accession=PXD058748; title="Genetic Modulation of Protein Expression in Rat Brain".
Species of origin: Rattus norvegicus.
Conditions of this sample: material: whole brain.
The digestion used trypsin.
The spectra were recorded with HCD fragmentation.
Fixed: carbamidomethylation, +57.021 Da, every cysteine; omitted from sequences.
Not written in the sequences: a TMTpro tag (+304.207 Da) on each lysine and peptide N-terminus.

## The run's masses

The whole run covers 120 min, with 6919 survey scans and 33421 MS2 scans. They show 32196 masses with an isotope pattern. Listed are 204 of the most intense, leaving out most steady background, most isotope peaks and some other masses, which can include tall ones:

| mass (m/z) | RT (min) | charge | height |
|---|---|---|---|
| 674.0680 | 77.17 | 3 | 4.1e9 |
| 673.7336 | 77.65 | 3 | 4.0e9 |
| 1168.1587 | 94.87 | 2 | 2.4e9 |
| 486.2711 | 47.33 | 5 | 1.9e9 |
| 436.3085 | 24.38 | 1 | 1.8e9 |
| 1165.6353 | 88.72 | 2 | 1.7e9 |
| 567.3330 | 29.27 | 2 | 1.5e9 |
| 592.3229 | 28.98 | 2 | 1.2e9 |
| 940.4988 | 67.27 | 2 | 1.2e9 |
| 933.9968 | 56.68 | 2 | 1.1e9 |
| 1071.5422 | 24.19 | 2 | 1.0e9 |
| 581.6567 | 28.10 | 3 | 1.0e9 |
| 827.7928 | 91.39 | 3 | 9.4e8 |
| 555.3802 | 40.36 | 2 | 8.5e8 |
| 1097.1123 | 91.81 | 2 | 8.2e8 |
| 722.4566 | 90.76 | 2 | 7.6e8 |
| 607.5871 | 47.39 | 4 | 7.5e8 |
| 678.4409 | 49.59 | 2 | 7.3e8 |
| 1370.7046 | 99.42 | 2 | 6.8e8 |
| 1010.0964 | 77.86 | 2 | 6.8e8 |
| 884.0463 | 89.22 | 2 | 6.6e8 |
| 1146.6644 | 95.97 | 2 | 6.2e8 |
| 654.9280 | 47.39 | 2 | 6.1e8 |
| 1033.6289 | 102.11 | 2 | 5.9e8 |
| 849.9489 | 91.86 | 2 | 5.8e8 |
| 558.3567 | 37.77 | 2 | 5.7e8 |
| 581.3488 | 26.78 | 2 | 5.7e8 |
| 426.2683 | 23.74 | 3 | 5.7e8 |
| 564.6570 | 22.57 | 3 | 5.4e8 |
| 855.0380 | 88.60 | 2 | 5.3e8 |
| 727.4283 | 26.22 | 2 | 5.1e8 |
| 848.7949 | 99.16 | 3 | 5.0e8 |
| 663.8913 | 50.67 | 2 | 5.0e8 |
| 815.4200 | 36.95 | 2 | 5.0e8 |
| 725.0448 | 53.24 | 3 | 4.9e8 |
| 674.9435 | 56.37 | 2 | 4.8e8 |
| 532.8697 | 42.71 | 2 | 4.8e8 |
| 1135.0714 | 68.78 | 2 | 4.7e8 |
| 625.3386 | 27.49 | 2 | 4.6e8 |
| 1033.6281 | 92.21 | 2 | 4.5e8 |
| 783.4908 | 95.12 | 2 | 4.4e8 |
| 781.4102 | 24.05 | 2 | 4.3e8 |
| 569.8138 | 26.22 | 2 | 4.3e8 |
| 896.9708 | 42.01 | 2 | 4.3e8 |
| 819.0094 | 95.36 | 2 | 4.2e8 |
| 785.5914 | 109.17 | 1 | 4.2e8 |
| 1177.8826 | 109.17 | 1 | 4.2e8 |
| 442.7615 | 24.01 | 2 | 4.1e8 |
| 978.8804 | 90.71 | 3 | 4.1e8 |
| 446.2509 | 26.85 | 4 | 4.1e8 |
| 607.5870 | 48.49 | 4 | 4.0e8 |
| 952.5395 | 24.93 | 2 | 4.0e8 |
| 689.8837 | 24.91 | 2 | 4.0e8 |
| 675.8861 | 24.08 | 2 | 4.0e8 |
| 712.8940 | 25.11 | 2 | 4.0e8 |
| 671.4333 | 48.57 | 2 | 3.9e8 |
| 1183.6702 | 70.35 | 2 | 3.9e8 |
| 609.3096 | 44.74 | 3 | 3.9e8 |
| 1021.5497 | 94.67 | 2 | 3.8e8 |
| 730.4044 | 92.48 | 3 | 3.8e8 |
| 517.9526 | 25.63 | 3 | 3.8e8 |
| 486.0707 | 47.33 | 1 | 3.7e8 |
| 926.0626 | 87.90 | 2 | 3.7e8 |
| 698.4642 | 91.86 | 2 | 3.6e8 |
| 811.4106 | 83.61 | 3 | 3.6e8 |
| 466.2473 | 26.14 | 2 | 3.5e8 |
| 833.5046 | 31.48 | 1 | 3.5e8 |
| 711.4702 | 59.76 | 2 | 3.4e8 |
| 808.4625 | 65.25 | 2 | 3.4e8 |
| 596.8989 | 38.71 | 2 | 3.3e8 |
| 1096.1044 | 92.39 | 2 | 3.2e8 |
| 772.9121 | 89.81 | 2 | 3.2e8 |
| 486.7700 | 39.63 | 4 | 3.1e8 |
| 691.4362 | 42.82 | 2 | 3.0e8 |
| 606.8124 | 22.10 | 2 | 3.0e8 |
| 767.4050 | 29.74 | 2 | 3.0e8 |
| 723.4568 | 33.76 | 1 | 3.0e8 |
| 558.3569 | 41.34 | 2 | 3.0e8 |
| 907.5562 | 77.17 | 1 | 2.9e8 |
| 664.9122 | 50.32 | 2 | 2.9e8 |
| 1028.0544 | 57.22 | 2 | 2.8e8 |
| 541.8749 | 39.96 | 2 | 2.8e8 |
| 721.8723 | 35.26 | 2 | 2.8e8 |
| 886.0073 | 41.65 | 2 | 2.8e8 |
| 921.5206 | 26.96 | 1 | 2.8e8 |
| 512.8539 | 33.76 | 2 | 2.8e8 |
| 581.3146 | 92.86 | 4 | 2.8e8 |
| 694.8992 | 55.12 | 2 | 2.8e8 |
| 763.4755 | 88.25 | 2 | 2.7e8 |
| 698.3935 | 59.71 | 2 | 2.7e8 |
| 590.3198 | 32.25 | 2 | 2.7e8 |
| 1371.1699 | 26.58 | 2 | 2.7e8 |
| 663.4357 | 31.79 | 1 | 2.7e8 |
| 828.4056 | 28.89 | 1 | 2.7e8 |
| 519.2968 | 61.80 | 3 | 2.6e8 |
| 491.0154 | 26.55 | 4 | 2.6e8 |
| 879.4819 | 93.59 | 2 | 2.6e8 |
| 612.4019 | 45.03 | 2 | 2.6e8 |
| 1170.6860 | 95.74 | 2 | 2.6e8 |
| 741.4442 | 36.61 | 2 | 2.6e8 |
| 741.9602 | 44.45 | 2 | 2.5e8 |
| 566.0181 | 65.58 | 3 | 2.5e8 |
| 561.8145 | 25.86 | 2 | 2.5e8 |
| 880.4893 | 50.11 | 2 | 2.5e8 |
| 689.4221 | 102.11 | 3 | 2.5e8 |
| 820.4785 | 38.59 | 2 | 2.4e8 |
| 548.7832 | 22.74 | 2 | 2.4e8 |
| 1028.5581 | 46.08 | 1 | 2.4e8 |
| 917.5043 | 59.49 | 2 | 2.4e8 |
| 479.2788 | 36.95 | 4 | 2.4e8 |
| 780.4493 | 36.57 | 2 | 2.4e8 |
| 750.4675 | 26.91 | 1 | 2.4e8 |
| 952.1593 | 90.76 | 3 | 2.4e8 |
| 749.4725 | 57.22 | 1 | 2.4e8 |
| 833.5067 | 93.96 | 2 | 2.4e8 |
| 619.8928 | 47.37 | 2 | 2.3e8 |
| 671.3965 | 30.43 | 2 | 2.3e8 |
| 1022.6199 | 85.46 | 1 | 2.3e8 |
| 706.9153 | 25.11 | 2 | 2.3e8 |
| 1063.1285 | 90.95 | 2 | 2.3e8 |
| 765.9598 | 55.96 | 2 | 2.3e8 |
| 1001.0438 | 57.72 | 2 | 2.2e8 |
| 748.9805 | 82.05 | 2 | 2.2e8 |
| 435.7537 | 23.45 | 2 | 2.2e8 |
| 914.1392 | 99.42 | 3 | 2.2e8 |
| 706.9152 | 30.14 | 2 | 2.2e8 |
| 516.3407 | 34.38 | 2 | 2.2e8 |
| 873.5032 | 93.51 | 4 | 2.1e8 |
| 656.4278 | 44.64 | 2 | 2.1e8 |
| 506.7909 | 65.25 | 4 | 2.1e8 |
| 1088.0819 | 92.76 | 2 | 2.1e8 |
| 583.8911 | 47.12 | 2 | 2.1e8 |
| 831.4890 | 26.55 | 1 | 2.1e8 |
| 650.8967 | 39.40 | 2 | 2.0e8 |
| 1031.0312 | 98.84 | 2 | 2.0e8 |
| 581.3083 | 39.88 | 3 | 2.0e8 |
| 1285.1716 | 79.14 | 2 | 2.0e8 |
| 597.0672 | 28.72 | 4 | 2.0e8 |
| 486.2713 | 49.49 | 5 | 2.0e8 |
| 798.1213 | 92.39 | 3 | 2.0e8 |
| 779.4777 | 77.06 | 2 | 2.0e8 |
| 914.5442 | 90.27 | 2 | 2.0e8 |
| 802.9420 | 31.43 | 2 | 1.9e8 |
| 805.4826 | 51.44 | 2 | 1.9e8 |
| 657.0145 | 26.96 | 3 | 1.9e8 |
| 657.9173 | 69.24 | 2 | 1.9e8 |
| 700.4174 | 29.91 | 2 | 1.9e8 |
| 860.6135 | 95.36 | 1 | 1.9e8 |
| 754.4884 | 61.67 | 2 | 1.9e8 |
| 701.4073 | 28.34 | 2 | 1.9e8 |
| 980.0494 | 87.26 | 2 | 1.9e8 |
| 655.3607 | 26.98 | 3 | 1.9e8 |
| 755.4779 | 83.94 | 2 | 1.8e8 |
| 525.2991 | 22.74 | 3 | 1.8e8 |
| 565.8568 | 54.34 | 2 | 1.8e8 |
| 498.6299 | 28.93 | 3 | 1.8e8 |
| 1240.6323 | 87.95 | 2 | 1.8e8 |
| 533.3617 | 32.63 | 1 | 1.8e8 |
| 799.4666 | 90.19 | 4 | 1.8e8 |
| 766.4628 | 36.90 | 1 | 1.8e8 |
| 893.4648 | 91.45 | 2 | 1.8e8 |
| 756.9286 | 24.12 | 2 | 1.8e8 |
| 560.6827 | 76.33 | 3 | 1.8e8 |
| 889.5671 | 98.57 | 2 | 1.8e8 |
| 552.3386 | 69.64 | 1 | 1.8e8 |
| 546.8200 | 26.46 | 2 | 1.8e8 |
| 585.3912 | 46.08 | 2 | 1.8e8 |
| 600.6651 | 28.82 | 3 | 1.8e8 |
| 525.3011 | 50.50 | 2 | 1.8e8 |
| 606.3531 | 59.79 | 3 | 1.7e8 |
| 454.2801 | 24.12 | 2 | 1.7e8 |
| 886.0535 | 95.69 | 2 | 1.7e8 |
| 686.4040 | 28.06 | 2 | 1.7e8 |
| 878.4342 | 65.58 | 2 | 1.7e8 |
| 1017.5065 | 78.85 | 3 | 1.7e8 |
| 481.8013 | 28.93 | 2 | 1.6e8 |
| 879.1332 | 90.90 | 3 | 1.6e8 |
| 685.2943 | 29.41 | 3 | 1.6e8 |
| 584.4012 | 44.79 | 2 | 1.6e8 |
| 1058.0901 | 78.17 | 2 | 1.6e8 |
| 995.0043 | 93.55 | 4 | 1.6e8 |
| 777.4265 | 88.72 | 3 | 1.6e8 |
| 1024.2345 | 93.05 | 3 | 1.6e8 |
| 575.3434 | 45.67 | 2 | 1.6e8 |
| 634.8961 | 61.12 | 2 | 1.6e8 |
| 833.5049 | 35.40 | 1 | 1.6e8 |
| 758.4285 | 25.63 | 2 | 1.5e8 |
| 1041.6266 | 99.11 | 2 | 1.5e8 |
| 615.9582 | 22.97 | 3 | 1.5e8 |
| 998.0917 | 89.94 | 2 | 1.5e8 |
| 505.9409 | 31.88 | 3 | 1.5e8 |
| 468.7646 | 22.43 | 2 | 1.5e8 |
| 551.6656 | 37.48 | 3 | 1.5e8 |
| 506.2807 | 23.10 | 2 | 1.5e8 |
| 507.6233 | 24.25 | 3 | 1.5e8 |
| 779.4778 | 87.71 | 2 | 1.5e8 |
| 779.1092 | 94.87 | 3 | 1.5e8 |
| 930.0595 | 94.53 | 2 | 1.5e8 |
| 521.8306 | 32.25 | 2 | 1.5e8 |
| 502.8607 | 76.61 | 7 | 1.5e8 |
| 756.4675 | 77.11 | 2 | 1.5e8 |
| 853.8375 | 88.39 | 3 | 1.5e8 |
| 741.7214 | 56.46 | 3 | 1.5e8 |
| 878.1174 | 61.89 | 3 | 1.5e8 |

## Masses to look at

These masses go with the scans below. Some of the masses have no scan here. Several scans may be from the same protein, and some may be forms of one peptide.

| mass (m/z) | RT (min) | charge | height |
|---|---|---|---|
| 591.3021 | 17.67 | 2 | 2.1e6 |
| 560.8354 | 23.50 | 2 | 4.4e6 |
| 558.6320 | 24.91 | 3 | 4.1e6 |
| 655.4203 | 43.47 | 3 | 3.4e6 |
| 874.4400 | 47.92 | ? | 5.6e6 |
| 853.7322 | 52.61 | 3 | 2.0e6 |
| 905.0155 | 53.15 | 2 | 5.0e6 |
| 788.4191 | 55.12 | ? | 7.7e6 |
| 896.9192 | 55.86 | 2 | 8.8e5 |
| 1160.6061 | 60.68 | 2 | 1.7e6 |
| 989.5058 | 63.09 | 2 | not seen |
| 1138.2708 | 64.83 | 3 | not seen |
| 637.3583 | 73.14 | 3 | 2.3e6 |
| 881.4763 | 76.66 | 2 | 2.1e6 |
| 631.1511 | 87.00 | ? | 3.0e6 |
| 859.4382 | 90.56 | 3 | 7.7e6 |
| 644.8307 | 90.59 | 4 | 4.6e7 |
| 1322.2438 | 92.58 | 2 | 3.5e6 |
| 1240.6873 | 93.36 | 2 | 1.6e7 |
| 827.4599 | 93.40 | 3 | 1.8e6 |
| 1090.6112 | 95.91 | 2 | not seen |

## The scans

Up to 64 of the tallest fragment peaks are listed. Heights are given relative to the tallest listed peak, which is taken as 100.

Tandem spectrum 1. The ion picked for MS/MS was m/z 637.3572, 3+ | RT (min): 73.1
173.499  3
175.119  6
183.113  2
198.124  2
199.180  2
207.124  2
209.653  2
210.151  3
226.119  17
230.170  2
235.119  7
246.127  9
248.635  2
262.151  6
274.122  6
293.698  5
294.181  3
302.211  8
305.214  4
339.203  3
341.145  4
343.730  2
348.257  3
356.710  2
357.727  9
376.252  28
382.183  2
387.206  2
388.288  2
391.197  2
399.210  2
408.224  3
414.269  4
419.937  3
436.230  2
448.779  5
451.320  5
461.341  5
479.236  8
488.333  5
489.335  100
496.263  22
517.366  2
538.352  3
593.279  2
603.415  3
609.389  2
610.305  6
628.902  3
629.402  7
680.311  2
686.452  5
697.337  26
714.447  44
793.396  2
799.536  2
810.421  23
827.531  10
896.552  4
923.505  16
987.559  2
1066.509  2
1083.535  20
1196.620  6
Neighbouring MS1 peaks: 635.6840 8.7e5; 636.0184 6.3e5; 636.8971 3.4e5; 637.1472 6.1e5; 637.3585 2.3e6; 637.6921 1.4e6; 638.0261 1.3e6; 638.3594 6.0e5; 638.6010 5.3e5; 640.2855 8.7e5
Proposed peptides:
#1 ALPQICLLSNPHSR (0.99)
Assignments: 175.119 is y1 | 262.151 is y2 | 399.210 is y3 | 496.263 is y4 | 248.635 is y4++ | 610.305 is y5 | 697.337 is y6 | 810.421 is y7 | 923.505 is y8 | 1083.535 is y9 | 1196.620 is y10 | 376.252 is b1 | 489.335 is b2 | 714.447 is b4 | 827.531 is b5 | 987.559 is b6 | 382.183 is y3-NH3 | 479.236 is y4-NH3 | 593.279 is y5-NH3 | 680.311 is y6-NH3 | 793.396 is y7-NH3 | 1066.509 is y9-NH3 | 348.257 is a1 | 461.341 is a2 | 686.452 is a4 | 799.536 is a5 | 198.124 is PQ-CO internal | 207.124 is PH-CO internal | 226.119 is PQ internal | 235.119 is PH internal | 246.127 is IC-CO internal | 274.122 is IC internal | 339.203 is LPQ internal | 387.206 is ICL internal | 305.214 is whole tag

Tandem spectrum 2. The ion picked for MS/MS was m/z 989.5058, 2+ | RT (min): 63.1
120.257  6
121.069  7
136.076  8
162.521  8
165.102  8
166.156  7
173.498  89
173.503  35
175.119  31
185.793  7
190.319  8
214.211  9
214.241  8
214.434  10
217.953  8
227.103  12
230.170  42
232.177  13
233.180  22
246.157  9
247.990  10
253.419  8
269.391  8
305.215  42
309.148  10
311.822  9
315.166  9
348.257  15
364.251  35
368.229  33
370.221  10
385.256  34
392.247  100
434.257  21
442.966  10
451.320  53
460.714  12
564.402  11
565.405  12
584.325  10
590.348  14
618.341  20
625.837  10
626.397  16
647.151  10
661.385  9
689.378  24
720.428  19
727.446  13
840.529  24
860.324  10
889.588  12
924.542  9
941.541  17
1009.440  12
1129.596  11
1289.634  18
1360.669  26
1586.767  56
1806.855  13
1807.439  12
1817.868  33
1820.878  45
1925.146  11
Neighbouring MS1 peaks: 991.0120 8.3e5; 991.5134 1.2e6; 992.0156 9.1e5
Proposed peptides:
#1 SPEACCELTLQPLR (0.99)
Assignments: 175.119 is y1 | 385.256 is y3 | 626.397 is y5 | 727.446 is y6 | 840.529 is y7 | 1129.596 is y9 | 1289.634 is y10 | 1360.669 is y11 | 1586.767 is y13 | 392.247 is b1 | 618.341 is b3 | 689.378 is b4 | 1009.440 is b6 | 368.229 is y3-NH3 | 364.251 is a1 | 590.348 is a3 | 661.385 is a4 | 305.215 is whole tag

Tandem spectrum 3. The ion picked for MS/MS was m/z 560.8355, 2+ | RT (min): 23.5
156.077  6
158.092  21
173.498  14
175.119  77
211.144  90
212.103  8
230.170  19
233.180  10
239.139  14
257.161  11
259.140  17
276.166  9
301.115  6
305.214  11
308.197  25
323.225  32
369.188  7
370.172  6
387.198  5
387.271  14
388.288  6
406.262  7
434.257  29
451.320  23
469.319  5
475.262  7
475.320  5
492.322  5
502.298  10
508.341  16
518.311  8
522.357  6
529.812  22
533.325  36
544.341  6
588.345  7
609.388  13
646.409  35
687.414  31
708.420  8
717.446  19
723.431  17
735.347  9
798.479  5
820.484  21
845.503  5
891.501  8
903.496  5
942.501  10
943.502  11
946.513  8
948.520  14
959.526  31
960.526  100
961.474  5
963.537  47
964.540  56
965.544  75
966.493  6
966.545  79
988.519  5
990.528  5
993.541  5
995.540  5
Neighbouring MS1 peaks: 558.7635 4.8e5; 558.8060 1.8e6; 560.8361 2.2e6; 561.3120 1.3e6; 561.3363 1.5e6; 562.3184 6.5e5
Proposed peptides:
#1 EVLAQTR (0.99)
Assignments: 175.119 is y1 | 276.166 is y2 | 475.262 is y4 | 588.345 is y5 | 687.414 is y6 | 434.257 is b1 | 533.325 is b2 | 646.409 is b3 | 717.446 is b4 | 845.503 is b5 | 158.092 is y1-NH3 | 259.140 is y2-NH3 | 387.198 is y3-NH3 | 406.262 is a1 | 305.214 is whole tag

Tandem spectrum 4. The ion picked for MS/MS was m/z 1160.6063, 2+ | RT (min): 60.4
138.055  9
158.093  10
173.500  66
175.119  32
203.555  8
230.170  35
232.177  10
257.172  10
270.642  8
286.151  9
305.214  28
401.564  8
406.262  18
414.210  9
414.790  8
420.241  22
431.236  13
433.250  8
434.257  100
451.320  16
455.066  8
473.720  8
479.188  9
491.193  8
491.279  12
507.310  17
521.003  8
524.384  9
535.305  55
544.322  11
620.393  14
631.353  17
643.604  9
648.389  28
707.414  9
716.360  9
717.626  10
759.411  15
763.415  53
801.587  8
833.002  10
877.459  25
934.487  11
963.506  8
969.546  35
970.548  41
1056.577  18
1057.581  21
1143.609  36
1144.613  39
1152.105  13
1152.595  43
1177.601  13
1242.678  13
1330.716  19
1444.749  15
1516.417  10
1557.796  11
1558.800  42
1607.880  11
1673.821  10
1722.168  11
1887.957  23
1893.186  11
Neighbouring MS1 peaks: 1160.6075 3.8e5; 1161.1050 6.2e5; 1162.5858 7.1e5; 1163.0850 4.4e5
Proposed peptides:
#1 ETIDNNSVSSPLQSLQQR (0.99)
Assignments: 175.119 is y1 | 431.236 is y3 | 544.322 is y4 | 631.353 is y5 | 759.411 is y6 | 969.546 is y8 | 1056.577 is y9 | 1143.609 is y10 | 1242.678 is y11 | 1557.796 is y14 | 434.257 is b1 | 535.305 is b2 | 648.389 is b3 | 763.415 is b4 | 877.459 is b5 | 1177.601 is b8 | 158.093 is y1-NH3 | 286.151 is y2-NH3 | 414.210 is y3-NH3 | 406.262 is a1 | 507.310 is a2 | 620.393 is a3 | 305.214 is whole tag | 970.548 is y8 isotope | 1057.581 is y9 isotope | 1144.613 is y10 isotope

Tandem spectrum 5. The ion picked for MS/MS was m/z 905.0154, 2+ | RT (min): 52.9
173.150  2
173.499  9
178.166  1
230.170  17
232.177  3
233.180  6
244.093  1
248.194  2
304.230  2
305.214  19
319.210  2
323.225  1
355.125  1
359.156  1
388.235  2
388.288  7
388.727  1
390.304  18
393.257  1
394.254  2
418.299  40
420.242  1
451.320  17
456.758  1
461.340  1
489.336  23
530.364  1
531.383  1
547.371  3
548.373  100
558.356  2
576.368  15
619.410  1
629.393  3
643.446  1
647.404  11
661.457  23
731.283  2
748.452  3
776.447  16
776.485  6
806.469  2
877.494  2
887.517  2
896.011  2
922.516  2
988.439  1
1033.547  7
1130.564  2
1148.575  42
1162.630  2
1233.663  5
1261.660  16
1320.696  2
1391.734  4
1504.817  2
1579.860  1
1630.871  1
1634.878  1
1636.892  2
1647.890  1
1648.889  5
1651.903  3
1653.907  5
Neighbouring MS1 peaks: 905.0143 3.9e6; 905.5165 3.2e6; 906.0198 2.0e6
Proposed peptides:
#1 LASAEEQDLPK (0.99)
Assignments: 451.320 is y1 | 548.373 is y2 | 661.457 is y3 | 776.485 is y4 | 1162.630 is y7 | 1233.663 is y8 | 1320.696 is y9 | 1391.734 is y10 | 418.299 is b1 | 489.336 is b2 | 576.368 is b3 | 647.404 is b4 | 776.447 is b5 | 1033.547 is b7 | 1148.575 is b8 | 1261.660 is b9 | 530.364 is y2-H2O | 643.446 is y3-H2O | 887.517 is y5-NH3 | 558.356 is b3-H2O | 629.393 is b4-H2O | 1130.564 is b8-H2O | 390.304 is a1 | 461.340 is a2 | 619.410 is a4 | 748.452 is a5 | 896.011 is prec-H2O++ | 244.093 is QD internal | 359.156 is ASAE internal | 305.214 is whole tag

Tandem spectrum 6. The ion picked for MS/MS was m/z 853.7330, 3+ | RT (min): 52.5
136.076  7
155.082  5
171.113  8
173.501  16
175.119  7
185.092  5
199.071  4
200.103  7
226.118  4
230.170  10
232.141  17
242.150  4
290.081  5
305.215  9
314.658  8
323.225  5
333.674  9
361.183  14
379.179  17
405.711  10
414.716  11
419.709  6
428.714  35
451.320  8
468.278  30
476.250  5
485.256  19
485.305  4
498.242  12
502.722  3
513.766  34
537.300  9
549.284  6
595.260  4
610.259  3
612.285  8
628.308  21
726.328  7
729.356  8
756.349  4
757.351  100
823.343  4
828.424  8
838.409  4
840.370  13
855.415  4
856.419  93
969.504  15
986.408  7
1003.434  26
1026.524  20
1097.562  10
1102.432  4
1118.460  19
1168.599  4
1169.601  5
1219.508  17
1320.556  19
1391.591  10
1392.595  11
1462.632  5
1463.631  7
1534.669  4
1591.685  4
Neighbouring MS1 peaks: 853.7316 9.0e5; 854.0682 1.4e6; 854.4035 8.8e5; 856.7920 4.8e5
Proposed peptides:
#1 YCEVLGAAATTDYNNNHEGR (0.99)
Assignments: 175.119 is y1 | 232.141 is y2 | 361.183 is y3 | 498.242 is y4 | 612.285 is y5 | 726.328 is y6 | 840.370 is y7 | 1003.434 is y8 | 1118.460 is y9 | 1219.508 is y10 | 610.259 is y10++ | 1320.556 is y11 | 1391.591 is y12 | 1462.632 is y13 | 468.278 is b1 | 628.308 is b2 | 757.351 is b3 | 856.419 is b4 | 969.504 is b5 | 1026.524 is b6 | 1097.562 is b7 | 1168.599 is b8 | 595.260 is y5-NH3 | 823.343 is y7-NH3 | 986.408 is y8-NH3 | 838.409 is b4-H2O | 729.356 is a3 | 828.424 is a4 | 171.113 is LG internal | 200.103 is GAA internal | 242.150 is LGA internal | 290.081 is CE internal | 136.076 is Y immonium | 305.215 is whole tag | 1169.601 is b8 isotope | 1392.595 is y12 isotope | 1463.631 is y13 isotope

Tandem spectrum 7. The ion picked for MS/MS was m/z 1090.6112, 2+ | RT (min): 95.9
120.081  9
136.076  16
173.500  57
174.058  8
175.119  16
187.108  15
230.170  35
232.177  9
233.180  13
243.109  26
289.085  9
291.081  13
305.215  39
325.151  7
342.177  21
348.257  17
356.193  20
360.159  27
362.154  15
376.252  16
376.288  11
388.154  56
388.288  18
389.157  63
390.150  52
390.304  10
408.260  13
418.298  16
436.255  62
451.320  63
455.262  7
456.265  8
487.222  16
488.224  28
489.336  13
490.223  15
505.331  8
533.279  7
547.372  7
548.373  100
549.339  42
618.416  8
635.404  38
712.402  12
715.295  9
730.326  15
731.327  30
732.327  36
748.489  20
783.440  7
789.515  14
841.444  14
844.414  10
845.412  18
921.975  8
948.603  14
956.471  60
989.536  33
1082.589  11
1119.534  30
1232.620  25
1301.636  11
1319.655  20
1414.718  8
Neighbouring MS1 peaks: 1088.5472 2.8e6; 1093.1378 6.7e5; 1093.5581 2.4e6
Proposed peptides:
#1 MIYEDYISILSPK (0.99)
Assignments: 451.320 is y1 | 548.373 is y2 | 635.404 is y3 | 748.489 is y4 | 948.603 is y6 | 436.255 is b1 | 549.339 is b2 | 712.402 is b3 | 841.444 is b4 | 956.471 is b5 | 1119.534 is b6 | 1232.620 is b7 | 1319.655 is b8 | 1301.636 is b8-H2O | 1414.718 is b9-H2O | 408.260 is a1 | 136.076 is Y immonium | 305.215 is whole tag

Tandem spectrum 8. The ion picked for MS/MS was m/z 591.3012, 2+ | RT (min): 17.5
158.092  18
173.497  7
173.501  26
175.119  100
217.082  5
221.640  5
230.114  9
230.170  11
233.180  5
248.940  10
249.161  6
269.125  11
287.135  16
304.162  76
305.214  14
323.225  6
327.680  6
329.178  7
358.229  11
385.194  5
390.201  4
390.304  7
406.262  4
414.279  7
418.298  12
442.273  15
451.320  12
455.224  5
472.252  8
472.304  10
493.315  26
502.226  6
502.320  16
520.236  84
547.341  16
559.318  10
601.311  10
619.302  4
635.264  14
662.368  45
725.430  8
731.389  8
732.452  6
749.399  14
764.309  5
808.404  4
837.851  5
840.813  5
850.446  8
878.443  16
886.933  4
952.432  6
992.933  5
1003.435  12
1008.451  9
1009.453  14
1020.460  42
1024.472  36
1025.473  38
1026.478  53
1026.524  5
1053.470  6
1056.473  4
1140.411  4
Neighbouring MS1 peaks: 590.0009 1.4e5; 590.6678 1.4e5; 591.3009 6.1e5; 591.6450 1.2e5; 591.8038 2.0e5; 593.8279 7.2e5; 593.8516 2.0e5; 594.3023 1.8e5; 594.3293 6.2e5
Proposed peptides:
#1 LEDSEER (0.99)
Assignments: 175.119 is y1 | 304.162 is y2 | 520.236 is y4 | 635.264 is y5 | 764.309 is y6 | 418.298 is b1 | 547.341 is b2 | 662.368 is b3 | 749.399 is b4 | 878.443 is b5 | 158.092 is y1-NH3 | 287.135 is y2-NH3 | 502.226 is y4-H2O | 731.389 is b4-H2O | 390.304 is a1 | 850.446 is a5 | 217.082 is SE internal | 305.214 is whole tag

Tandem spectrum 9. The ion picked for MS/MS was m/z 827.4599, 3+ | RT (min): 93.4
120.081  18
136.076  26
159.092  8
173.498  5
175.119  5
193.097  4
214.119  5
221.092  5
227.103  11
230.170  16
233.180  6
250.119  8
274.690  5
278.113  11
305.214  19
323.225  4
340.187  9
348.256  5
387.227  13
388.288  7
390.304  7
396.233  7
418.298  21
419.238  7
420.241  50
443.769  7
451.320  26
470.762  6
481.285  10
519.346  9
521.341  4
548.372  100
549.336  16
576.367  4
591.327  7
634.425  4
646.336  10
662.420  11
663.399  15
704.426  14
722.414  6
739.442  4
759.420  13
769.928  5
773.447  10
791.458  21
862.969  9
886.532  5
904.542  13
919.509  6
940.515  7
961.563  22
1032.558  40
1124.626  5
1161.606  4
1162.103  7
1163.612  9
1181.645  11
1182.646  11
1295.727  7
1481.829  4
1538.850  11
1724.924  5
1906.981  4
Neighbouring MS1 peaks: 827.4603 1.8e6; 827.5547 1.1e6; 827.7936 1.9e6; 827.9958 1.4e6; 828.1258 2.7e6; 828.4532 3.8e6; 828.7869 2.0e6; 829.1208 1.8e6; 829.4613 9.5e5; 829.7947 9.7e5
Proposed peptides:
#1 ITGQSLGYGFVNYIDPK (0.99)
Assignments: 451.320 is y1 | 548.372 is y2 | 274.690 is y2++ | 663.399 is y3 | 418.298 is b1 | 519.346 is b2 | 576.367 is b3 | 704.426 is b4 | 791.458 is b5 | 904.542 is b6 | 961.563 is b7 | 1124.626 is b8 | 1181.645 is b9 | 773.447 is b5-H2O | 886.532 is b6-H2O | 390.304 is a1 | 193.097 is GY-CO internal | 214.119 is VN internal | 221.092 is GY internal | 250.119 is NY-CO internal | 278.113 is NY internal | 120.081 is F immonium | 136.076 is Y immonium | 305.214 is whole tag | 1182.646 is b9 isotope

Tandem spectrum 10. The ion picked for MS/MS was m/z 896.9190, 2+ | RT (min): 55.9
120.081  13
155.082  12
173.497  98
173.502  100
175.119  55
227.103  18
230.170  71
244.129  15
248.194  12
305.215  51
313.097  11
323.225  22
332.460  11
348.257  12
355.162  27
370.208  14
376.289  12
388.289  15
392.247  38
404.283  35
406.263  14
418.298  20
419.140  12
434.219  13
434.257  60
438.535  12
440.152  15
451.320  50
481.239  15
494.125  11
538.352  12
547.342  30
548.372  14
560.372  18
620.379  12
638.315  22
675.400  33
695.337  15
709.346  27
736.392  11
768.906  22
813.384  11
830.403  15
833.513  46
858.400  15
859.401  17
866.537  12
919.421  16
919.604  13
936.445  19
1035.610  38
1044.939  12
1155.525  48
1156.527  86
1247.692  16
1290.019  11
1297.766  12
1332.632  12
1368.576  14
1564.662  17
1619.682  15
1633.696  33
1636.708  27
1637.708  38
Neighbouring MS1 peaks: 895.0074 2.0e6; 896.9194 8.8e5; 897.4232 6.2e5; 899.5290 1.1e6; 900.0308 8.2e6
Proposed peptides:
#1 SMDGYPEQFCVR (0.99)
Assignments: 175.119 is y1 | 434.219 is y3 | 709.346 is y5 | 1155.525 is y9 | 392.247 is b1 | 638.315 is b3 | 695.337 is b4 | 858.400 is b5 | 830.403 is a5 | 120.081 is F immonium | 305.215 is whole tag

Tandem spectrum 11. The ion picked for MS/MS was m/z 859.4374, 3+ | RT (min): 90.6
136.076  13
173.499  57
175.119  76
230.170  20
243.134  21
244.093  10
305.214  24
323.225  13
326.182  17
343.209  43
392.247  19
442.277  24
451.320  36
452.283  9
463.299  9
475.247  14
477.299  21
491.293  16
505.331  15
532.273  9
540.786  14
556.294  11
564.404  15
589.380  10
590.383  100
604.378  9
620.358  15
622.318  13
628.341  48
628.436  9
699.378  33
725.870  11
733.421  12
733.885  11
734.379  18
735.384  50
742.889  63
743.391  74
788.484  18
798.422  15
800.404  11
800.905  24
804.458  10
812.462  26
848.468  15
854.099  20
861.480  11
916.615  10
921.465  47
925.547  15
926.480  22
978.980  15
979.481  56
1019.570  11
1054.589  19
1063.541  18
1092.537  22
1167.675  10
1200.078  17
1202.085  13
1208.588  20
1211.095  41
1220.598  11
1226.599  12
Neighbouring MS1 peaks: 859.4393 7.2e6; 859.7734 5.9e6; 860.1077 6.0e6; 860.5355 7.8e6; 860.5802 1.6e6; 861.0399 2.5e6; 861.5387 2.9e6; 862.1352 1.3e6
Proposed peptides:
#1 SIDDLEDQLYHQLEQNRR (0.99)
Assignments: 175.119 is y1 | 540.786 is y8++ | 622.318 is y9++ | 742.889 is y11++ | 800.404 is y12++ | 921.465 is y14++ | 978.980 is y15++ | 392.247 is b1 | 505.331 is b2 | 620.358 is b3 | 735.384 is b4 | 848.468 is b5 | 1092.537 is b7 | 1220.598 is b8 | 556.294 is y4-NH3 | 798.422 is y6-NH3 | 926.480 is y7-NH3 | 1063.541 is y8-NH3 | 532.273 is y8-NH3++ | 1226.599 is y9-NH3 | 733.885 is y11-H2O++ | 734.379 is y11-NH3++ | 136.076 is Y immonium | 305.214 is whole tag | 743.391 is y11++ isotope

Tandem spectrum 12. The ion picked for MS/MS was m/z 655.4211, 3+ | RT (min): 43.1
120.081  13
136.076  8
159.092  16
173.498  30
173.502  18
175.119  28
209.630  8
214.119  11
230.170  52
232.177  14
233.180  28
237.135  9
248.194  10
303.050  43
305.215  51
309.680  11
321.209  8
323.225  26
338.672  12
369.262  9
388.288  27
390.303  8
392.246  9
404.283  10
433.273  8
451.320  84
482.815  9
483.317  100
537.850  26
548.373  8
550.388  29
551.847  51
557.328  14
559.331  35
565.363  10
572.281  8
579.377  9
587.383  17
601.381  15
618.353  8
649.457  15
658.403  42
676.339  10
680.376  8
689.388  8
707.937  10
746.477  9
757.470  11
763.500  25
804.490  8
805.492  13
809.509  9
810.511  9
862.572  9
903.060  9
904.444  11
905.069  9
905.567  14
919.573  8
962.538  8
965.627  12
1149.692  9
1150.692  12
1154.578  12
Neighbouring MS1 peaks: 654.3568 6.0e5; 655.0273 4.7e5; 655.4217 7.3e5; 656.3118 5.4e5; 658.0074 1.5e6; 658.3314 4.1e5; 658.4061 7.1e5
Proposed peptides:
#1 KLDHVNVVK (0.99)
Assignments: 451.320 is y1 | 550.388 is y2 | 649.457 is y3 | 763.500 is y4 | 862.572 is y5 | 369.262 is b1++ | 965.627 is b3 | 483.317 is b3++ | 551.847 is b4++ | 601.381 is b5++ | 658.403 is b6++ | 707.937 is b7++ | 757.470 is b8++ | 746.477 is y4-NH3 | 305.215 is whole tag

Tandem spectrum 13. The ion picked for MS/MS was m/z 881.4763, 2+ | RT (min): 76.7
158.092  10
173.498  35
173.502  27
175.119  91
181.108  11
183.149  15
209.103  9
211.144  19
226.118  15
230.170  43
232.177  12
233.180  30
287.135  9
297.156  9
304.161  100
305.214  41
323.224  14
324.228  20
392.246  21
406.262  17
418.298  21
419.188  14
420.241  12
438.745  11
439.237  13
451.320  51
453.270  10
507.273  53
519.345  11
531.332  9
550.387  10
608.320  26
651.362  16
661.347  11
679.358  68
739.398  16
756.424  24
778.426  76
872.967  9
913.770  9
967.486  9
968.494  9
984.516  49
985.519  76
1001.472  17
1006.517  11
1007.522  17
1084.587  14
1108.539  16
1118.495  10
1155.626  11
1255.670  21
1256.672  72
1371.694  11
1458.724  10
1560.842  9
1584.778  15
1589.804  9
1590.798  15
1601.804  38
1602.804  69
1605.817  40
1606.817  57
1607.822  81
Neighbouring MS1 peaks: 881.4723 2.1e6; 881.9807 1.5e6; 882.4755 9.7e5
Proposed peptides:
#1 SDTAVPMPLLEER (0.99)
Assignments: 175.119 is y1 | 304.161 is y2 | 756.424 is y6 | 984.516 is y8 | 1255.670 is y11 | 392.246 is b1 | 507.273 is b2 | 608.320 is b3 | 679.358 is b4 | 778.426 is b5 | 1006.517 is b7 | 158.092 is y1-NH3 | 287.135 is y2-NH3 | 739.398 is y6-NH3 | 967.486 is y8-NH3 | 661.347 is b4-H2O | 651.362 is a4 | 324.228 is PLL internal | 439.237 is PMPL internal | 453.270 is PLLE internal | 305.214 is whole tag | 968.494 is y8-NH3 isotope

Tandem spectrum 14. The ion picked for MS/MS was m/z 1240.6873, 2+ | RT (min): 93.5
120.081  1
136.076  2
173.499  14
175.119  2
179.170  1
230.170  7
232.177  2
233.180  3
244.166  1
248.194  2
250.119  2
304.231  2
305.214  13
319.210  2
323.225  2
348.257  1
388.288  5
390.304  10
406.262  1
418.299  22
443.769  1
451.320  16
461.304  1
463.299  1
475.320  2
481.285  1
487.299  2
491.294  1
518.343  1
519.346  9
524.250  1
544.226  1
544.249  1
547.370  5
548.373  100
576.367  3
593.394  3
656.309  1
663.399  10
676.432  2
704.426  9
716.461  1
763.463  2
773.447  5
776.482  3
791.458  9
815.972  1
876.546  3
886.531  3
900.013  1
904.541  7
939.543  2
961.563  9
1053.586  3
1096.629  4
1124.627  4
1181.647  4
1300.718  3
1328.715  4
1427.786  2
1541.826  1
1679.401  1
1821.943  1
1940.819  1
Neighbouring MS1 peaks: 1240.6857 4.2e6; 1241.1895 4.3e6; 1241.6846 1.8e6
Same neutral mass as scan 9, in a different charge state and at about the same time. Shared peaks include scan 9's b5, b6, b7, b8, b9, y1, y2 and y3.
Proposed peptides:
#1 ITGQSLGYGFVNYIDPK (0.99)
Assignments: 451.320 is y1 | 548.373 is y2 | 663.399 is y3 | 776.482 is y4 | 939.543 is y5 | 1053.586 is y6 | 418.299 is b1 | 519.346 is b2 | 576.367 is b3 | 704.426 is b4 | 791.458 is b5 | 904.541 is b6 | 961.563 is b7 | 1124.627 is b8 | 1181.647 is b9 | 1328.715 is b10 | 1427.786 is b11 | 1541.826 is b12 | 773.447 is b5-H2O | 886.531 is b6-H2O | 390.304 is a1 | 676.432 is a4 | 763.463 is a5 | 876.546 is a6 | 1096.629 is a8 | 1300.718 is a10 | 524.250 is FVNY internal | 120.081 is F immonium | 136.076 is Y immonium | 305.214 is whole tag

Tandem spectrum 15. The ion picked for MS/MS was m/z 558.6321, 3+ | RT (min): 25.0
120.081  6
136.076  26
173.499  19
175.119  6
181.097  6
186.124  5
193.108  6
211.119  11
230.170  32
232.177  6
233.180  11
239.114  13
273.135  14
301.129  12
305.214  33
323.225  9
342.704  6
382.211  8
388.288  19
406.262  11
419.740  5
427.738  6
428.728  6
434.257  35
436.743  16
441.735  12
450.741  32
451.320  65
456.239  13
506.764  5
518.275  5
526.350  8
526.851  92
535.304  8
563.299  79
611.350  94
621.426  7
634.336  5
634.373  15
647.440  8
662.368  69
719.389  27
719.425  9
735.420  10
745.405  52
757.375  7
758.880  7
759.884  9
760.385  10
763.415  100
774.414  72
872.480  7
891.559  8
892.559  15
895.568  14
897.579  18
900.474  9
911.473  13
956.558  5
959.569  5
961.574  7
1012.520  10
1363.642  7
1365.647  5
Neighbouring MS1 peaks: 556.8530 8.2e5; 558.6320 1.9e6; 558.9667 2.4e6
Proposed peptides:
#1 EEVTHYCK (0.99)
Assignments: 451.320 is y1 | 611.350 is y2 | 774.414 is y3 | 911.473 is y4 | 456.239 is y4++ | 1012.520 is y5 | 506.764 is y5++ | 434.257 is b1 | 563.299 is b2 | 662.368 is b3 | 763.415 is b4 | 900.474 is b5 | 450.741 is b5++ | 745.405 is b4-H2O | 441.735 is b5-H2O++ | 406.262 is a1 | 535.304 is a2 | 634.373 is a3 | 735.420 is a4 | 872.480 is a5 | 211.119 is TH-CO internal | 239.114 is TH internal | 273.135 is HY-CO internal | 301.129 is HY internal | 136.076 is Y immonium | 305.214 is whole tag

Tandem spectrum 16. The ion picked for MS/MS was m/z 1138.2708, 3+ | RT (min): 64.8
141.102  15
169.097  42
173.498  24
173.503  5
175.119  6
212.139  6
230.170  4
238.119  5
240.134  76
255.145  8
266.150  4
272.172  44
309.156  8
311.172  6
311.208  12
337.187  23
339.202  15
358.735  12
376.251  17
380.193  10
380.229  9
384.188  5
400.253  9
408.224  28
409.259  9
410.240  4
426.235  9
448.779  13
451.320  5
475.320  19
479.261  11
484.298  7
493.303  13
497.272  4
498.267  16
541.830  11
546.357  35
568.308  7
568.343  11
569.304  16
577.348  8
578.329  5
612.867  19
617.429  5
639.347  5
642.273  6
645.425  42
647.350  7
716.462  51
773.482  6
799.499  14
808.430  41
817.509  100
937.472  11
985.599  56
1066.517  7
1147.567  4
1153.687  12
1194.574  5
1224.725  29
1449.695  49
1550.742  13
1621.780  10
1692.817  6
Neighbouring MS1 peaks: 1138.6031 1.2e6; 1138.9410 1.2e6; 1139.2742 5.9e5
Proposed peptides:
#1 AVAVATPAPAAPAAVSAAATPSAQEEPAAAPEPR (0.99)
Assignments: 175.119 is y1 | 272.172 is y2 | 498.267 is y4 | 569.304 is y5 | 808.430 is y8 | 937.472 is y9 | 1066.517 is y10 | 1194.574 is y11 | 1449.695 is y14 | 1550.742 is y15 | 1621.780 is y16 | 1692.817 is y17 | 376.251 is b1 | 475.320 is b2 | 546.357 is b3 | 645.425 is b4 | 716.462 is b5 | 817.509 is b6 | 985.599 is b8 | 1153.687 is b10 | 1224.725 is b11 | 255.145 is y2-NH3 | 384.188 is y3-NH3 | 799.499 is b6-H2O | 617.429 is a4 | 141.102 is PA-CO internal | 169.097 is PA internal | 240.134 is APA internal | 266.150 is PAP internal | 311.172 is APAA internal | 337.187 is PAPA internal | 339.202 is PAAV internal | 408.224 is PAPAA internal | 426.235 is PAAVS internal | 479.261 is PAAPAA internal | 497.272 is PAAVSA internal | 642.273 is PSAQEE internal

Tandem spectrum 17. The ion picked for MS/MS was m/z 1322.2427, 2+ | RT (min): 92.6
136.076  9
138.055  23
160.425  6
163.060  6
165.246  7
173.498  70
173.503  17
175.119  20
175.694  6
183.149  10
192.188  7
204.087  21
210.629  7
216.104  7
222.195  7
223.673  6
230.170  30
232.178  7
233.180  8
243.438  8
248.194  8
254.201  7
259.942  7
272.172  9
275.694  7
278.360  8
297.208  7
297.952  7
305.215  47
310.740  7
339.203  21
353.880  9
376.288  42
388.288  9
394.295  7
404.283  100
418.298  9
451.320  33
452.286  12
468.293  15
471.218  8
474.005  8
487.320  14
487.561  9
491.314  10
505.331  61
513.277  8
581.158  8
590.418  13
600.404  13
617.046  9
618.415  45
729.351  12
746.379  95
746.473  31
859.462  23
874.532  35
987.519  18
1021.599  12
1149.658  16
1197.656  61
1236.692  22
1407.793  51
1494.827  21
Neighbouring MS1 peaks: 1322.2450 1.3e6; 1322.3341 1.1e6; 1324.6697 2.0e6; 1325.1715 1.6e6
Proposed peptides:
#1 VTIQQFQSPLPIQIPSSQATR (0.99)
Assignments: 175.119 is y1 | 746.379 is y7 | 859.462 is y8 | 987.519 is y9 | 1197.656 is y11 | 1407.793 is y13 | 1494.827 is y14 | 404.283 is b1 | 505.331 is b2 | 618.415 is b3 | 746.473 is b4 | 874.532 is b5 | 1021.599 is b6 | 1149.658 is b7 | 1236.692 is b8 | 729.351 is y7-NH3 | 487.320 is b2-H2O | 600.404 is b3-H2O | 376.288 is a1 | 590.418 is a3 | 339.203 is PIQ internal | 452.286 is LPIQ internal | 471.218 is PSSQA internal | 305.215 is whole tag

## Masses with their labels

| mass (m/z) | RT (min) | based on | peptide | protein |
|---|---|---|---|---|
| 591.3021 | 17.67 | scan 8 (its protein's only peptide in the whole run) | LEDSEER | Rasal2 (rests on one peptide) |
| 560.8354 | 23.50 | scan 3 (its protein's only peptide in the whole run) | EVLAQTR | P4htm (rests on one peptide) |
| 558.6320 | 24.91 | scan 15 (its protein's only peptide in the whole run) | EEVTHYCK | Trim46 (rests on one peptide) |
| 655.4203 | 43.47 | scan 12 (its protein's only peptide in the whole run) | KLDHVNVVK | Camkk1 (rests on one peptide) |
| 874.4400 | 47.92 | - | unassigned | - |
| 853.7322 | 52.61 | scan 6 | YCEVLGAAATTDYNNNHEGR | Bag6 |
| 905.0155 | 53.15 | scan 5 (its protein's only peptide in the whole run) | LASAEEQDLPK | Pgm3 (rests on one peptide) |
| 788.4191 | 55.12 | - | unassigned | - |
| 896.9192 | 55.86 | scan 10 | SMDGYPEQFCVR | Lrrc7 |
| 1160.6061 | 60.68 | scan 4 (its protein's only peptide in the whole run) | ETIDNNSVSSPLQSLQQR | Eif3e (rests on one peptide) |
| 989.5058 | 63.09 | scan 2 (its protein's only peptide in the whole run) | SPEACCELTLQPLR | Urod (rests on one peptide) |
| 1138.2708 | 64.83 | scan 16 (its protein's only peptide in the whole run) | AVAVATPAPAAPAAVSAAATPSAQEEPAAAPEPR | Srrm1 (rests on one peptide) |
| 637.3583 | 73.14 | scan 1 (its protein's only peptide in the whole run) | ALPQICLLSNPHSR | Ngef (rests on one peptide) |
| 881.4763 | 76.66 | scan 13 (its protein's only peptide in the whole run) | SDTAVPMPLLEER | Qng1 (rests on one peptide) |
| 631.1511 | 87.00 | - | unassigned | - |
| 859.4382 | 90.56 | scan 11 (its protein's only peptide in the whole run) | SIDDLEDQLYHQLEQNRR | a variant or close relative of Tpm3 (rests on one peptide) |
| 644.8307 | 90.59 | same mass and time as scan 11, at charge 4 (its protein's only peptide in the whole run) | SIDDLEDQLYHQLEQNRR | a variant or close relative of Tpm3 (rests on one peptide) |
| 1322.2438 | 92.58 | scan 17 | VTIQQFQSPLPIQIPSSQATR | Lrrc7 |
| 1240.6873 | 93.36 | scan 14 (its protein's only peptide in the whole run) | ITGQSLGYGFVNYIDPK | Elavl4 (or a close relative) (rests on one peptide) |
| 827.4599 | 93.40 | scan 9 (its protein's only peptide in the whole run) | ITGQSLGYGFVNYIDPK | Elavl4 (or a close relative) (rests on one peptide) |
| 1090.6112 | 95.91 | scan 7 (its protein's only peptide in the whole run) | MIYEDYISILSPK | Rgs17 (rests on one peptide) |

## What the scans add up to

- Scans 10 and 17: 2 peptides of Leucine-rich repeat-containing protein 7 (Lrrc7, P70587). These scans cover residues 1356-1376 and 1392-1403 of its 1490 residues.